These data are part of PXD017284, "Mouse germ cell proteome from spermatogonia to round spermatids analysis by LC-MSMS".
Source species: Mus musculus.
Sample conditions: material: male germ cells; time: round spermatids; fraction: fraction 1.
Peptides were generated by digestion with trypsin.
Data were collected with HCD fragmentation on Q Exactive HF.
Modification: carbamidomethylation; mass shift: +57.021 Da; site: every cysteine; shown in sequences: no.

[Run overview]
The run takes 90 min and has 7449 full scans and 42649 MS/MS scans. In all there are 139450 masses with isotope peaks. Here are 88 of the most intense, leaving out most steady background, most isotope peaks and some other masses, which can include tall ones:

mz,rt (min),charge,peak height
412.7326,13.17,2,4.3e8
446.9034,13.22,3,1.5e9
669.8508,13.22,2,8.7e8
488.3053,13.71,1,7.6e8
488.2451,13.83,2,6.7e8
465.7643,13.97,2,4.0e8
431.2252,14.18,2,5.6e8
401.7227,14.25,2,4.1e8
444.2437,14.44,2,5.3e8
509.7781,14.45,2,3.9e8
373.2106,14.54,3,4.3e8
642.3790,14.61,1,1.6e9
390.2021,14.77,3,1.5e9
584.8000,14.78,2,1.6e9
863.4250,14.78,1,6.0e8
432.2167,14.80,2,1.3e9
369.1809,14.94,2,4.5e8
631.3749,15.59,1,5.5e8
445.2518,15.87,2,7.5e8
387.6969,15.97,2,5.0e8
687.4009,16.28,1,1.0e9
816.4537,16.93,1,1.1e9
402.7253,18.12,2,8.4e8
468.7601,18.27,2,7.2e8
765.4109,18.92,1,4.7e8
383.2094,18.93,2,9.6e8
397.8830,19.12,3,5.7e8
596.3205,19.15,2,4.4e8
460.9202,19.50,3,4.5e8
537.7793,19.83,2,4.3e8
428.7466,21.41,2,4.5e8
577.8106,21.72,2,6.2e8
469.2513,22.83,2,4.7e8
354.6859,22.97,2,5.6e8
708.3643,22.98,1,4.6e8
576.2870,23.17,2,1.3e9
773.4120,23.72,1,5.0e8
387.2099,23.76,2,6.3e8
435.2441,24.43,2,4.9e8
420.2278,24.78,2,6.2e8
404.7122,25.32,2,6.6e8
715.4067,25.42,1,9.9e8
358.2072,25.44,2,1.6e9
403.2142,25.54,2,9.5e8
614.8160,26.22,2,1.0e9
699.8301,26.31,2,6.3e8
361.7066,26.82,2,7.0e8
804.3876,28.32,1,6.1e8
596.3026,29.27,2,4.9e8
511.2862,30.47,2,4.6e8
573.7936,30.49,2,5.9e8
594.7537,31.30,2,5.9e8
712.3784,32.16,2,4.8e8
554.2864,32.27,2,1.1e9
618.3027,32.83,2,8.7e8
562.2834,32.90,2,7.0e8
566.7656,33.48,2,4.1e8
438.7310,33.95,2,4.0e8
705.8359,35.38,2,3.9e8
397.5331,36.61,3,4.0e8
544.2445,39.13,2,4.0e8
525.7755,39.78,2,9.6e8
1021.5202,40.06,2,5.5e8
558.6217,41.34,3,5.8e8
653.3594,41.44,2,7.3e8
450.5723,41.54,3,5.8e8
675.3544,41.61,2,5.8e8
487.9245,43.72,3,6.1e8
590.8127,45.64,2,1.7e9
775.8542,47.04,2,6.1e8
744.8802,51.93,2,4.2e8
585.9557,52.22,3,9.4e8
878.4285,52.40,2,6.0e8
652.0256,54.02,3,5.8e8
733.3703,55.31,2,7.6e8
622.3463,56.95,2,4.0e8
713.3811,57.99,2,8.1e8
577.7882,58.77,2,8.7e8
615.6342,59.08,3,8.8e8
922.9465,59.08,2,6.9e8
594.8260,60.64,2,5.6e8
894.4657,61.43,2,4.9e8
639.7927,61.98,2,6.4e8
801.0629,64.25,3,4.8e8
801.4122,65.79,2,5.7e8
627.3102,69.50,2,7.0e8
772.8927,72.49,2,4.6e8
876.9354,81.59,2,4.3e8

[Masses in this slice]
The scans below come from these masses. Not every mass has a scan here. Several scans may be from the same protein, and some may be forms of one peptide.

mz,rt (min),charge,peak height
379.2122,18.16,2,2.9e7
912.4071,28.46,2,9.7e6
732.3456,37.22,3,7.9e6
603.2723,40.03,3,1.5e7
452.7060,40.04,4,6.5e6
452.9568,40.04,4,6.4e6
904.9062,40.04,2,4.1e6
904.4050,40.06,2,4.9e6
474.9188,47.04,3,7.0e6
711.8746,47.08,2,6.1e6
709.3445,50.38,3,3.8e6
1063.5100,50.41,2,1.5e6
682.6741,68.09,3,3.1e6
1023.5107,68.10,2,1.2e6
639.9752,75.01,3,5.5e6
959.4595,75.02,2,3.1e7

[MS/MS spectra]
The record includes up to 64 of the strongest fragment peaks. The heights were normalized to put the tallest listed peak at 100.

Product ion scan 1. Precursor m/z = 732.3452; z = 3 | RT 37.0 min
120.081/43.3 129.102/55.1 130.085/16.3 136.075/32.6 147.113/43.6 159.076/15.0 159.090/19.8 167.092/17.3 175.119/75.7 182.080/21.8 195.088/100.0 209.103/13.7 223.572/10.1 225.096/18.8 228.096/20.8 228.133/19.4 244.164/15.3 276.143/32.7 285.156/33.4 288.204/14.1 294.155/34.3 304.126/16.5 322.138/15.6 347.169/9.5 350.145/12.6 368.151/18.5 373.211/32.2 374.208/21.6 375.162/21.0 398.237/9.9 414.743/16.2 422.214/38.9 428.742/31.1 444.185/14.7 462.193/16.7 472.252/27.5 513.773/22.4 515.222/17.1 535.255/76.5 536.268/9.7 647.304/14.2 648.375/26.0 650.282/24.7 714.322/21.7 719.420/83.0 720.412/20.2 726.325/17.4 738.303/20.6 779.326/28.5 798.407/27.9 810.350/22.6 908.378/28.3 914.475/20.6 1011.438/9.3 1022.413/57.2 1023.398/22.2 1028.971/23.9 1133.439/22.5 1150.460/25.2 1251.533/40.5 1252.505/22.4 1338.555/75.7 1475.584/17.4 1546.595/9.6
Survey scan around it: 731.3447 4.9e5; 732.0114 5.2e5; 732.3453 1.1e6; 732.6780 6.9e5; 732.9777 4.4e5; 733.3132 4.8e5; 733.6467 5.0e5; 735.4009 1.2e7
Likeliest peptide: HGVQILAHSTQNEEDSSWR isolated at M+1
How sure: high
Fragment annotation: y1 (175.12) | y4 (535.26) | y5 (650.28) | y6 (779.33) | y7 (908.38) | y8 (1022.41) | y9 (1150.46) | y10 (1251.53) | y11 (1338.56) | y12++ (738.30) | y18++ (1028.97) | b2 (195.09) | b3 (294.16) | b4 (422.21) | b6 (648.38) | b7 (719.42) | b8++ (428.74) | b9++ (472.25) | y9-NH3 (1133.44) | b3-H2O (276.14) | b10-H2O++ (513.77) | a2 (167.09) | precursor-NH3+++ (726.33) | AH internal (209.10) | HS internal (225.10) | VQ internal (228.13) | GVQ internal (285.16) | GVQI internal (398.24) | imm W (159.09)

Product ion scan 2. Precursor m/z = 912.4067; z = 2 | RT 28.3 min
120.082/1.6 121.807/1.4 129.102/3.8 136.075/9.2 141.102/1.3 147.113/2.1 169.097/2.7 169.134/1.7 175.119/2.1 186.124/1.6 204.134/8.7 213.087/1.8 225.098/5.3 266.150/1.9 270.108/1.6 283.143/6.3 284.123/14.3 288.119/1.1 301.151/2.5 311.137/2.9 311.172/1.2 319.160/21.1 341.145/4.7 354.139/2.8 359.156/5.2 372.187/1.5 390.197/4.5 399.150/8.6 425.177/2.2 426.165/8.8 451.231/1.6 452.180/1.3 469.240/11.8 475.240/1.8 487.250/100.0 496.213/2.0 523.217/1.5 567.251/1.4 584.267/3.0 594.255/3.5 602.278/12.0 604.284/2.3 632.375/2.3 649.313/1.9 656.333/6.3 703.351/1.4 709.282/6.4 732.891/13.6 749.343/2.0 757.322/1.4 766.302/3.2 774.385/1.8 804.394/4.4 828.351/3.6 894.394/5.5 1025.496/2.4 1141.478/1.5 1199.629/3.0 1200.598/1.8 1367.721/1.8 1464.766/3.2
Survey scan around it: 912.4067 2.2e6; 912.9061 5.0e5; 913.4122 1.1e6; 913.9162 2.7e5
Likeliest peptide: SHEAAAAM[+15.9949]QMFKDENK
How sure: low
Next best: SHEAAAAMQM[+15.9949]FKDENK, very low
Positional isomers that this scan does not fully resolve.
Fragment annotation, taking the likeliest candidate: y1 (147.11) | y3 (390.20) | b2 (225.10) | b3 (354.14) | b4 (425.18) | b5 (496.21) | b6 (567.25) | y1-H2O (129.10) | y3-H2O (372.19) | y7-NH3 (894.39) | imm F (120.08)

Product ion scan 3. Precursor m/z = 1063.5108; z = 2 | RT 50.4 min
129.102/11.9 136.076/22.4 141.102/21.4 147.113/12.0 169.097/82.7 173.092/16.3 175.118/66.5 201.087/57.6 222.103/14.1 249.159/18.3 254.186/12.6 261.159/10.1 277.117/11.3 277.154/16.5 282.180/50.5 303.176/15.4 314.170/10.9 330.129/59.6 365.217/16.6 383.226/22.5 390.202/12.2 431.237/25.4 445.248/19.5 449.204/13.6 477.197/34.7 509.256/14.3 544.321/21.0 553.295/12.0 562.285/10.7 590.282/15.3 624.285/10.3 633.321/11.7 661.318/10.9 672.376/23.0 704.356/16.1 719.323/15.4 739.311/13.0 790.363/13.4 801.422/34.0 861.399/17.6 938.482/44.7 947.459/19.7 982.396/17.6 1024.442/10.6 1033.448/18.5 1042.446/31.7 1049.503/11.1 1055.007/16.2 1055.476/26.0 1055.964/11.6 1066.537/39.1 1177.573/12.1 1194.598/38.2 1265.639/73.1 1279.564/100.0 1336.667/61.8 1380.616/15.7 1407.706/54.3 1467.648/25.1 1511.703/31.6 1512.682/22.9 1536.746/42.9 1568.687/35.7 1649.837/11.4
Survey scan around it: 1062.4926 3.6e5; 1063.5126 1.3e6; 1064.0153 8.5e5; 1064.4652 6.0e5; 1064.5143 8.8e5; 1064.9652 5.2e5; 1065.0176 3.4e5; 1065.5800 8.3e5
Likeliest peptide: AEEFLEAAAQQHEQLQQR
How sure: high
Fragment annotation: y1 (175.12) | y2 (303.18) | y3 (431.24) | y4 (544.32) | y5 (672.38) | y6 (801.42) | y7 (938.48) | y8 (1066.54) | y9 (1194.60) | y10 (1265.64) | y10++ (633.32) | y11 (1336.67) | y12 (1407.71) | y12++ (704.36) | y13 (1536.75) | y14 (1649.84) | b2 (201.09) | b3 (330.13) | b4 (477.20) | b5 (590.28) | b6 (719.32) | b7 (790.36) | b8 (861.40) | y8-NH3 (1049.50) | y9-NH3 (1177.57) | a2 (173.09) | a4 (449.20) | a5 (562.29) | precursor-NH3++ (1055.01) | FL internal (261.16) | EF internal (277.12) | LEA internal (314.17) | EFL internal (390.20)

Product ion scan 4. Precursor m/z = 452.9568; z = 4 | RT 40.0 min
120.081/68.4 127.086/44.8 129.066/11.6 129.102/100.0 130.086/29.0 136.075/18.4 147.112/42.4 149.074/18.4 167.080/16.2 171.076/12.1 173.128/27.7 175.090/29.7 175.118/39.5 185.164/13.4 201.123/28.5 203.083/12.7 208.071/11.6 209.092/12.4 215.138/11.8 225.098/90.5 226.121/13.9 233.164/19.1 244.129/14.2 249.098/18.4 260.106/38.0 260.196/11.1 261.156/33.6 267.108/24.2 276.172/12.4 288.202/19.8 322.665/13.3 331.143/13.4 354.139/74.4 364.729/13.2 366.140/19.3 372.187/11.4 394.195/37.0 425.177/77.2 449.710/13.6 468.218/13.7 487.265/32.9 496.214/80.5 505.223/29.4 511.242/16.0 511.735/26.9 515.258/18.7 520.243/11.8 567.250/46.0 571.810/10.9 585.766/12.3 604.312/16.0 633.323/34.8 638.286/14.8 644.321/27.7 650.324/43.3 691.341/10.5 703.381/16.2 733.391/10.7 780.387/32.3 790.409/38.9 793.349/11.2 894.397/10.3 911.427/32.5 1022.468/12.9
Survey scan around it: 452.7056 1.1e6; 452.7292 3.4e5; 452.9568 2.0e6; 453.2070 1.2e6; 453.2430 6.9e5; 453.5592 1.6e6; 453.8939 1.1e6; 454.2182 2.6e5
Likeliest peptide: SHEAAAAMQMFKDENK isolated at M+1
How sure: high
Fragment annotation: y1 (147.11) | y2 (261.16) | y4 (505.22) | y5 (633.32) | y6 (780.39) | y7 (911.43) | y8++ (520.24) | y9++ (585.77) | b2 (225.10) | b3 (354.14) | b4 (425.18) | b5 (496.21) | b6 (567.25) | b7 (638.29) | y1-H2O (129.10) | y1-NH3 (130.09) | y2-NH3 (244.13) | y3-H2O (372.19) | y7-NH3 (894.40) | y8-H2O++ (511.24) | y8-NH3++ (511.74) | a5 (468.22) | AM-CO internal (175.09) | AM internal (203.08) | HE-H2O internal (249.10) | MQ internal (260.11) | HE internal (267.11) | FK internal (276.17) | AMQ internal (331.14) | imm F (120.08)

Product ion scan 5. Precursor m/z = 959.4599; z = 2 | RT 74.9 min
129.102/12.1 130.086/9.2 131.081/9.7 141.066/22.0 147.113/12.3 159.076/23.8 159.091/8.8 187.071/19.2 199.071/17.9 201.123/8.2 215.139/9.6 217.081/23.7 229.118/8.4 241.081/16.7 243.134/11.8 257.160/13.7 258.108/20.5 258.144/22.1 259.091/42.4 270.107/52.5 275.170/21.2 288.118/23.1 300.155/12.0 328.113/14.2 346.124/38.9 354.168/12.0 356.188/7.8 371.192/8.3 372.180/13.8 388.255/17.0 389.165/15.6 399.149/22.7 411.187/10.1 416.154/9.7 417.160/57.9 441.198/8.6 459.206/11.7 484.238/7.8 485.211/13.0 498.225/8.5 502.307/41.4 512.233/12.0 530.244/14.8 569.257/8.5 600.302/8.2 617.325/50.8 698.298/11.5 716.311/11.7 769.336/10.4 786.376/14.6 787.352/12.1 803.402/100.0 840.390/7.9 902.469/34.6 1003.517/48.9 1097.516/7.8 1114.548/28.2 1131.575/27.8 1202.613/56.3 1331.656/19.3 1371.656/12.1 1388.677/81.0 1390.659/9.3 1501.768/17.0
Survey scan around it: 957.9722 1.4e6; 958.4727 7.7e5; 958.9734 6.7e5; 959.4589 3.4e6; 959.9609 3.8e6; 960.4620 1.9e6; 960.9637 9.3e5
Likeliest peptide: ASEELGEAQTVWDNLQK
How sure: high
Fragment annotation: y1 (147.11) | y2 (275.17) | y3 (388.26) | y5 (617.33) | y6 (803.40) | y7 (902.47) | y8 (1003.52) | y9 (1131.58) | y10 (1202.61) | y11 (1331.66) | y12 (1388.68) | y13 (1501.77) | b2 (159.08) | b3 (288.12) | b4 (417.16) | b5 (530.24) | b7 (716.31) | b8 (787.35) | y1-H2O (129.10) | y1-NH3 (130.09) | y2-H2O (257.16) | y2-NH3 (258.14) | y5-NH3 (600.30) | y6-NH3 (786.38) | y9-NH3 (1114.55) | y12-NH3 (1371.66) | b2-H2O (141.07) | b3-H2O (270.11) | b4-H2O (399.15) | b5-H2O (512.23) | b6-H2O (569.26) | b7-H2O (698.30) | b8-H2O (769.34) | b11-H2O (1097.52) | a2 (131.08) | a4 (389.17) | GE internal (187.07) | SE-H2O internal (199.07) | TV internal (201.12) | EL-CO internal (215.14) | SE internal (217.08) | EE-H2O internal (241.08) | EL internal (243.13) | GEA internal (258.11) | EE internal (259.09) | ELG internal (300.16) | SEE-H2O internal (328.11) | SEE internal (346.12) | LGEA internal (371.19) | WDN internal (416.15) | SEEL internal (459.21) | imm W (159.09)

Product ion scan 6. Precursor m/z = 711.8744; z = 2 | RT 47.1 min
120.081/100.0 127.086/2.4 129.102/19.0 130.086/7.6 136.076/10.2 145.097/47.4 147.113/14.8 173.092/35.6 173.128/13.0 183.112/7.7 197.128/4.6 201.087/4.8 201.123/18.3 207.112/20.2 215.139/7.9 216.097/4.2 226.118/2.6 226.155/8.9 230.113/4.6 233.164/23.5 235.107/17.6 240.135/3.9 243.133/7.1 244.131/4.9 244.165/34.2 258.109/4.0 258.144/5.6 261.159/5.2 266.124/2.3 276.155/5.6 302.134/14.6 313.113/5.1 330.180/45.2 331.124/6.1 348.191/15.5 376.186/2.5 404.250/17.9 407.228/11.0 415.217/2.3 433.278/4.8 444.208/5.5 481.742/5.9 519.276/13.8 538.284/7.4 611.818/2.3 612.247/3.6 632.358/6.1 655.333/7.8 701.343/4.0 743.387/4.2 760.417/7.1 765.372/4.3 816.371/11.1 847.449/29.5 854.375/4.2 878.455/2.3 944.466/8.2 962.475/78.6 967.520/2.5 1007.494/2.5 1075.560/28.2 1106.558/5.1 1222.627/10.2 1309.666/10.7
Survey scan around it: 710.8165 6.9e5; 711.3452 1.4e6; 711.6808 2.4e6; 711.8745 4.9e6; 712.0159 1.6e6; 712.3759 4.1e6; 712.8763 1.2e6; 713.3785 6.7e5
Likeliest peptide: ISFLN[+0.9840]SQIDKEK
How sure: high
Fragment annotation: y1 (147.11) | y2 (276.16) | y3 (404.25) | y4 (519.28) | y5 (632.36) | y6 (760.42) | y7 (847.45) | y8 (962.48) | y8++ (481.74) | y9 (1075.56) | y9++ (538.28) | y10 (1222.63) | y10++ (611.82) | y11 (1309.67) | y11++ (655.33) | b2 (201.12) | b3 (348.19) | y1-H2O (129.10) | y1-NH3 (130.09) | y2-H2O (258.14) | y6-NH3 (743.39) | y8-H2O (944.47) | b2-H2O (183.11) | b3-H2O (330.18) | a2 (173.13) | SF-CO internal (207.11) | SQ internal (216.10) | FL-CO internal (233.16) | SF internal (235.11) | DK internal (244.13) | FL internal (261.16) | N[+0.9840]SQ-H2O internal (313.11) | N[+0.9840]SQ internal (331.12) | FLN[+0.9840] internal (376.19) | LN[+0.9840]SQ internal (444.21) | imm F (120.08)

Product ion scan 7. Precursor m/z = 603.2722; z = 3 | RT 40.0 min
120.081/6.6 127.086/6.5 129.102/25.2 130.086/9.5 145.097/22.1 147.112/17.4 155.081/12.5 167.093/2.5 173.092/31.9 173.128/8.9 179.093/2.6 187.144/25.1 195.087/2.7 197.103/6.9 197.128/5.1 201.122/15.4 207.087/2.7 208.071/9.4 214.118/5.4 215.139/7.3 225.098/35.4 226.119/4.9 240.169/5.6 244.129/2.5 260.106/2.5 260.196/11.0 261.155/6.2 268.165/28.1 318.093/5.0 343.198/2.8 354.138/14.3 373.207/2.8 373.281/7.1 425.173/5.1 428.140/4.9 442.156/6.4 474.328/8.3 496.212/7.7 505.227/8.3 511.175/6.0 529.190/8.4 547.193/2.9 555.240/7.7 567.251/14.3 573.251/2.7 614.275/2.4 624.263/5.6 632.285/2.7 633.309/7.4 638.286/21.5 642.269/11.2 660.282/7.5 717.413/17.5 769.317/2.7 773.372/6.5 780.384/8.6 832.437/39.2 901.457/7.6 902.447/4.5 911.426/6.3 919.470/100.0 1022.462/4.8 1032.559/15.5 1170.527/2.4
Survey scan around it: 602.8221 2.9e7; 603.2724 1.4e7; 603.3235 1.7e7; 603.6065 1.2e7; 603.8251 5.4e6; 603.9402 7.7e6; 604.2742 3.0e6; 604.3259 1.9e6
Likeliest peptide: SHEAAAAMQMFKDENK
How sure: high
Fragment annotation: y1 (147.11) | y2 (261.16) | y4 (505.23) | y5 (633.31) | y6 (780.38) | y7 (911.43) | y9 (1170.53) | b2 (225.10) | b3 (354.14) | b4 (425.17) | b5 (496.21) | b6 (567.25) | b7 (638.29) | b8 (769.32) | y1-H2O (129.10) | y1-NH3 (130.09) | y2-NH3 (244.13) | y8-NH3 (1022.46) | b2-H2O (207.09) | a2 (197.10) | AAA internal (214.12) | imm F (120.08)

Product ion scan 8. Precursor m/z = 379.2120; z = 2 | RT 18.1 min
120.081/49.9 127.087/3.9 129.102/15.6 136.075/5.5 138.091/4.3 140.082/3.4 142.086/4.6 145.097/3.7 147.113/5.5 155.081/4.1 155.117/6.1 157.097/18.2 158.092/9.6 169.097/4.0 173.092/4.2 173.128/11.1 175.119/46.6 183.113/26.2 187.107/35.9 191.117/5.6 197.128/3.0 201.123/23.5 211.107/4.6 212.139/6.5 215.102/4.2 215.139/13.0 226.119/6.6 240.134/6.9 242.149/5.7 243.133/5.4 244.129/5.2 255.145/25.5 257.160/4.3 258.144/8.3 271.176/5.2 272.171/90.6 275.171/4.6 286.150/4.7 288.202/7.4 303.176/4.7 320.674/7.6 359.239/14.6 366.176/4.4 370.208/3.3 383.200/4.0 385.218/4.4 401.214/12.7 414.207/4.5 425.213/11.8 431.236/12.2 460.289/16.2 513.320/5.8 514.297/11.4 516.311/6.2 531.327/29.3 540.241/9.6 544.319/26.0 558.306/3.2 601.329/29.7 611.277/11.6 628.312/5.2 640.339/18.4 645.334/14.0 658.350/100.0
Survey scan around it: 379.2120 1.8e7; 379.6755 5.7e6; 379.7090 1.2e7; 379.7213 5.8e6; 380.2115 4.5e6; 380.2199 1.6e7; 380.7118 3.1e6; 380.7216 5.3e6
Likeliest peptide: VGSLEPR
How sure: high
Fragment annotation: y1 (175.12) | y2 (272.17) | y3 (401.21) | y4 (514.30) | y5 (601.33) | y6 (658.35) | b2 (157.10) | b3 (244.13) | y1-NH3 (158.09) | y2-NH3 (255.15) | y3-H2O (383.20) | y6-H2O (640.34) | y6-H2O++ (320.67) | b3-H2O (226.12) | a2 (129.10) | precursor-H2O++ (370.21) | SL-CO internal (173.13) | SL-H2O internal (183.11) | SL internal (201.12) | LE-CO internal (215.14) | GSL-H2O internal (240.13) | LE internal (243.13) | GSL internal (258.14)

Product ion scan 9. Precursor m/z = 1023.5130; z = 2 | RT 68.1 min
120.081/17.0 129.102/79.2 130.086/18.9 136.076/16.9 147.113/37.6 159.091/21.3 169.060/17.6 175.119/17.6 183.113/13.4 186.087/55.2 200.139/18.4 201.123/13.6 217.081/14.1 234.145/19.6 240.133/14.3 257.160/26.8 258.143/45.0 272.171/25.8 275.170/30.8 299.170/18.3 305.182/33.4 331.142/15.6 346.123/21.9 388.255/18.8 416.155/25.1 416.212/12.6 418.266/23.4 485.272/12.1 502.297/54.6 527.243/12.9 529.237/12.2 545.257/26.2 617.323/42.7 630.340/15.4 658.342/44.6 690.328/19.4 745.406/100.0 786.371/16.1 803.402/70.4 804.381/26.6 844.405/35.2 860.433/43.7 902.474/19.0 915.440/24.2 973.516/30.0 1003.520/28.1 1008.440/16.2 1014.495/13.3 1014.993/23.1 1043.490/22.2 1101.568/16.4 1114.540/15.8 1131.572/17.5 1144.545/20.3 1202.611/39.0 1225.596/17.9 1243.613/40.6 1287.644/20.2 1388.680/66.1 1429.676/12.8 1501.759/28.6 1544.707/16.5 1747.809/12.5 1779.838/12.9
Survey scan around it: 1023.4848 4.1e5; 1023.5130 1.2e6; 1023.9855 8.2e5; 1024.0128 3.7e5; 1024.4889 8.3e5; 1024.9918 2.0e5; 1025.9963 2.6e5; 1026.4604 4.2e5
Compared with scan 5, the neutral mass is about 128.11 Da heavier. Shared peaks include that scan's y5, y6, y7, y8, y9, y10, y12 and y13. Shifted by that mass: scan 5's b4 to 545.26 (b5 here), b5 to 658.34 (b6 here), b7 to 844.41 (b8 here), b8 to 915.44 (b9 here).
Likeliest peptide: KASEELGEAQTVWDNLQK
How sure: fairly high
Fragment annotation: y1 (147.11) | y2 (275.17) | y3 (388.26) | y4 (502.30) | y5 (617.32) | y6 (803.40) | y7 (902.47) | y8 (1003.52) | y9 (1131.57) | y10 (1202.61) | y12 (1388.68) | y13 (1501.76) | b2 (200.14) | b4 (416.21) | b5 (545.26) | b6 (658.34) | b8 (844.41) | b9 (915.44) | b10 (1043.49) | b11 (1144.55) | b12 (1243.61) | b13 (1429.68) | b14 (1544.71) | y1-H2O (129.10) | y1-NH3 (130.09) | y2-H2O (257.16) | y2-NH3 (258.14) | y4-NH3 (485.27) | y6-NH3 (786.37) | y9-NH3 (1114.54) | b2-NH3 (183.11) | b5-H2O (527.24) | b12-H2O (1225.60) | a6 (630.34) | precursor-H2O++ (1014.50) | precursor-NH3++ (1014.99) | TV internal (201.12) | SE internal (217.08) | SEE internal (346.12) | WDN internal (416.16) | WDNL internal (529.24) | imm W (159.09)
Looks chimeric with: GQLGSSNDWQLDPTELASK/2 at m/z 1023.49, with b2 (186.09) | y2 (234.15) | b3 (299.17) | y3 (305.18) | y4 (418.27) | y7 (745.41) | y8 (860.43) | y9 (973.52) | y16 (1747.81)

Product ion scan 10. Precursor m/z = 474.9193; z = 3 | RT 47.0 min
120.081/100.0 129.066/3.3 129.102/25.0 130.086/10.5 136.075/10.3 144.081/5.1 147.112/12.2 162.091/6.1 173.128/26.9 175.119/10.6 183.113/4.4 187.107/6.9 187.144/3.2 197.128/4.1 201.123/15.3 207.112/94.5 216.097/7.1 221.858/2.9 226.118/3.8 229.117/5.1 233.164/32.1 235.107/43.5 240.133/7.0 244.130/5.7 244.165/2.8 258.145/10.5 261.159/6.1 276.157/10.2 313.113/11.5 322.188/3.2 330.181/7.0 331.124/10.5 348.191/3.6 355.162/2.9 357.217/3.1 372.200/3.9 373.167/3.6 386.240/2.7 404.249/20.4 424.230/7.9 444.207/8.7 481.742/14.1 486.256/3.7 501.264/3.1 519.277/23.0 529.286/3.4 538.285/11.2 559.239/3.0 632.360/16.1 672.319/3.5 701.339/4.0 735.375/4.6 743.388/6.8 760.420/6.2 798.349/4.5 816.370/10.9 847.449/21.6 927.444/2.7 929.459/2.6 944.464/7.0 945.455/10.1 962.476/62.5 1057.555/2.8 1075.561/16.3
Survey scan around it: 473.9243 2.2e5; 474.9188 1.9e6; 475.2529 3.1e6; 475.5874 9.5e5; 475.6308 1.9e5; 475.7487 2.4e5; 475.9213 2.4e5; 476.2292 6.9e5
Same neutral mass as scan 6, at another charge and at about the same time. Recurring here: that scan's y4, y5, y6, y7, y8, y8++, y9 and y9++.
Likeliest peptide: ISFLN[+0.9840]SQIDKEK
How sure: high
Fragment annotation: y1 (147.11) | y2 (276.16) | y3 (404.25) | y4 (519.28) | y5 (632.36) | y6 (760.42) | y7 (847.45) | y7++ (424.23) | y8 (962.48) | y8++ (481.74) | y9 (1075.56) | y9++ (538.29) | b2 (201.12) | b3 (348.19) | y1-H2O (129.10) | y1-NH3 (130.09) | y2-H2O (258.15) | y3-H2O (386.24) | y4-H2O (501.26) | y6-NH3 (743.39) | y6-NH3++ (372.20) | y8-H2O (944.46) | y8-NH3 (945.46) | y9-H2O (1057.56) | b2-H2O (183.11) | b3-H2O (330.18) | a2 (173.13) | SF-CO internal (207.11) | SQ internal (216.10) | LN[+0.9840] internal (229.12) | FL-CO internal (233.16) | SF internal (235.11) | DK internal (244.13) | FL internal (261.16) | N[+0.9840]SQ-H2O internal (313.11) | N[+0.9840]SQ internal (331.12) | LN[+0.9840]SQ internal (444.21) | IDKE internal (486.26) | imm F (120.08)

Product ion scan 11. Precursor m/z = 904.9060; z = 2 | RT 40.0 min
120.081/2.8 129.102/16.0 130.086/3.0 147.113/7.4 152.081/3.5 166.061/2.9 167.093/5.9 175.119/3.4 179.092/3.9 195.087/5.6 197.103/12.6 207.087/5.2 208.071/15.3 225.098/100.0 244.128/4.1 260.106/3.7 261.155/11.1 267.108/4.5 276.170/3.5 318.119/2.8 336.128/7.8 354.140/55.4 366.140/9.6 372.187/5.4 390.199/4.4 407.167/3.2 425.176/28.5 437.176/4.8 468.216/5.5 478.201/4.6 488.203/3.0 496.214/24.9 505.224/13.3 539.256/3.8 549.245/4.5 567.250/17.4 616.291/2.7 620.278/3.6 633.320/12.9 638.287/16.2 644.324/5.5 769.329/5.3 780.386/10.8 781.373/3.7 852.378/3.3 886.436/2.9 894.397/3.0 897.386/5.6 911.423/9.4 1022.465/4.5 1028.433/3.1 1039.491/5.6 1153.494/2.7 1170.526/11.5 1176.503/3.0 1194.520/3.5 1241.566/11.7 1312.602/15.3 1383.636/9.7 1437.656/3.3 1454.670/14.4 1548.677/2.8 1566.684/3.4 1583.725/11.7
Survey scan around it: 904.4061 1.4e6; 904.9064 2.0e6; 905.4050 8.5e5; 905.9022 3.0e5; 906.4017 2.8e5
Likeliest peptide: SHEAAAAMQMFKDENK isolated at M+1
How sure: high
Fragment annotation: y1 (147.11) | y2 (261.16) | y3 (390.20) | y4 (505.22) | y5 (633.32) | y6 (780.39) | y7 (911.42) | y8 (1039.49) | y9 (1170.53) | y10 (1241.57) | y11 (1312.60) | y12 (1383.64) | y13 (1454.67) | y14 (1583.73) | b2 (225.10) | b3 (354.14) | b4 (425.18) | b5 (496.21) | b6 (567.25) | b7 (638.29) | b8 (769.33) | b9 (897.39) | b10 (1028.43) | y1-H2O (129.10) | y1-NH3 (130.09) | y2-NH3 (244.13) | y3-H2O (372.19) | y4-NH3 (488.20) | y5-NH3 (616.29) | y7-NH3 (894.40) | y8-NH3 (1022.47) | y9-NH3 (1153.49) | y13-NH3 (1437.66) | y14-NH3 (1566.68) | y15-NH3++ (852.38) | b2-H2O (207.09) | b3-H2O (336.13) | b4-H2O (407.17) | b5-H2O (478.20) | b6-H2O (549.25) | b7-H2O (620.28) | a2 (197.10) | a5 (468.22) | a6 (539.26) | MQ internal (260.11) | HE internal (267.11) | FK internal (276.17) | imm F (120.08)

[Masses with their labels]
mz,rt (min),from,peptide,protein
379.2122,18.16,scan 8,VGSLEPR,Syce1
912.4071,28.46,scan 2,SHEAAAAM[+15.9949]QMFKDENK (site uncertain),Syce1
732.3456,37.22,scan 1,HGVQILAHSTQNEEDSSWR isolated at M+1,Syce1
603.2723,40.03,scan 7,SHEAAAAMQMFKDENK,Syce1
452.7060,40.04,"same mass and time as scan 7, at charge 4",SHEAAAAMQMFKDENK,Syce1
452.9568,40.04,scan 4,SHEAAAAMQMFKDENK isolated at M+1,Syce1
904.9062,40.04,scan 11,SHEAAAAMQMFKDENK isolated at M+1,Syce1
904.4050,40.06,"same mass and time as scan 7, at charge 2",SHEAAAAMQMFKDENK,Syce1
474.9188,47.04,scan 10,ISFLN[+0.9840]SQIDKEK,Syce1
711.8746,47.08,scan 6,ISFLN[+0.9840]SQIDKEK,Syce1
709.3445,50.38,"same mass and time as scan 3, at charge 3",AEEFLEAAAQQHEQLQQR,Syce1
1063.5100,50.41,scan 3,AEEFLEAAAQQHEQLQQR,Syce1
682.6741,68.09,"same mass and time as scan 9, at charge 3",KASEELGEAQTVWDNLQK,Syce1
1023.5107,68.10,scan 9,KASEELGEAQTVWDNLQK,Syce1
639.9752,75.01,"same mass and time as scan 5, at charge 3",ASEELGEAQTVWDNLQK,Syce1
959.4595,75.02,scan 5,ASEELGEAQTVWDNLQK,Syce1

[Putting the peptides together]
- Scans 1, 2, 3, 4, 5, 6, 7, 8, 9, 10 and 11: 7 peptides of Synaptonemal complex central element protein 1 (Syce1, Q9D495). These scans cover residues 48-54, 71-88, 139-150, 235-250, 252-269 and 287-305 of its 329 residues.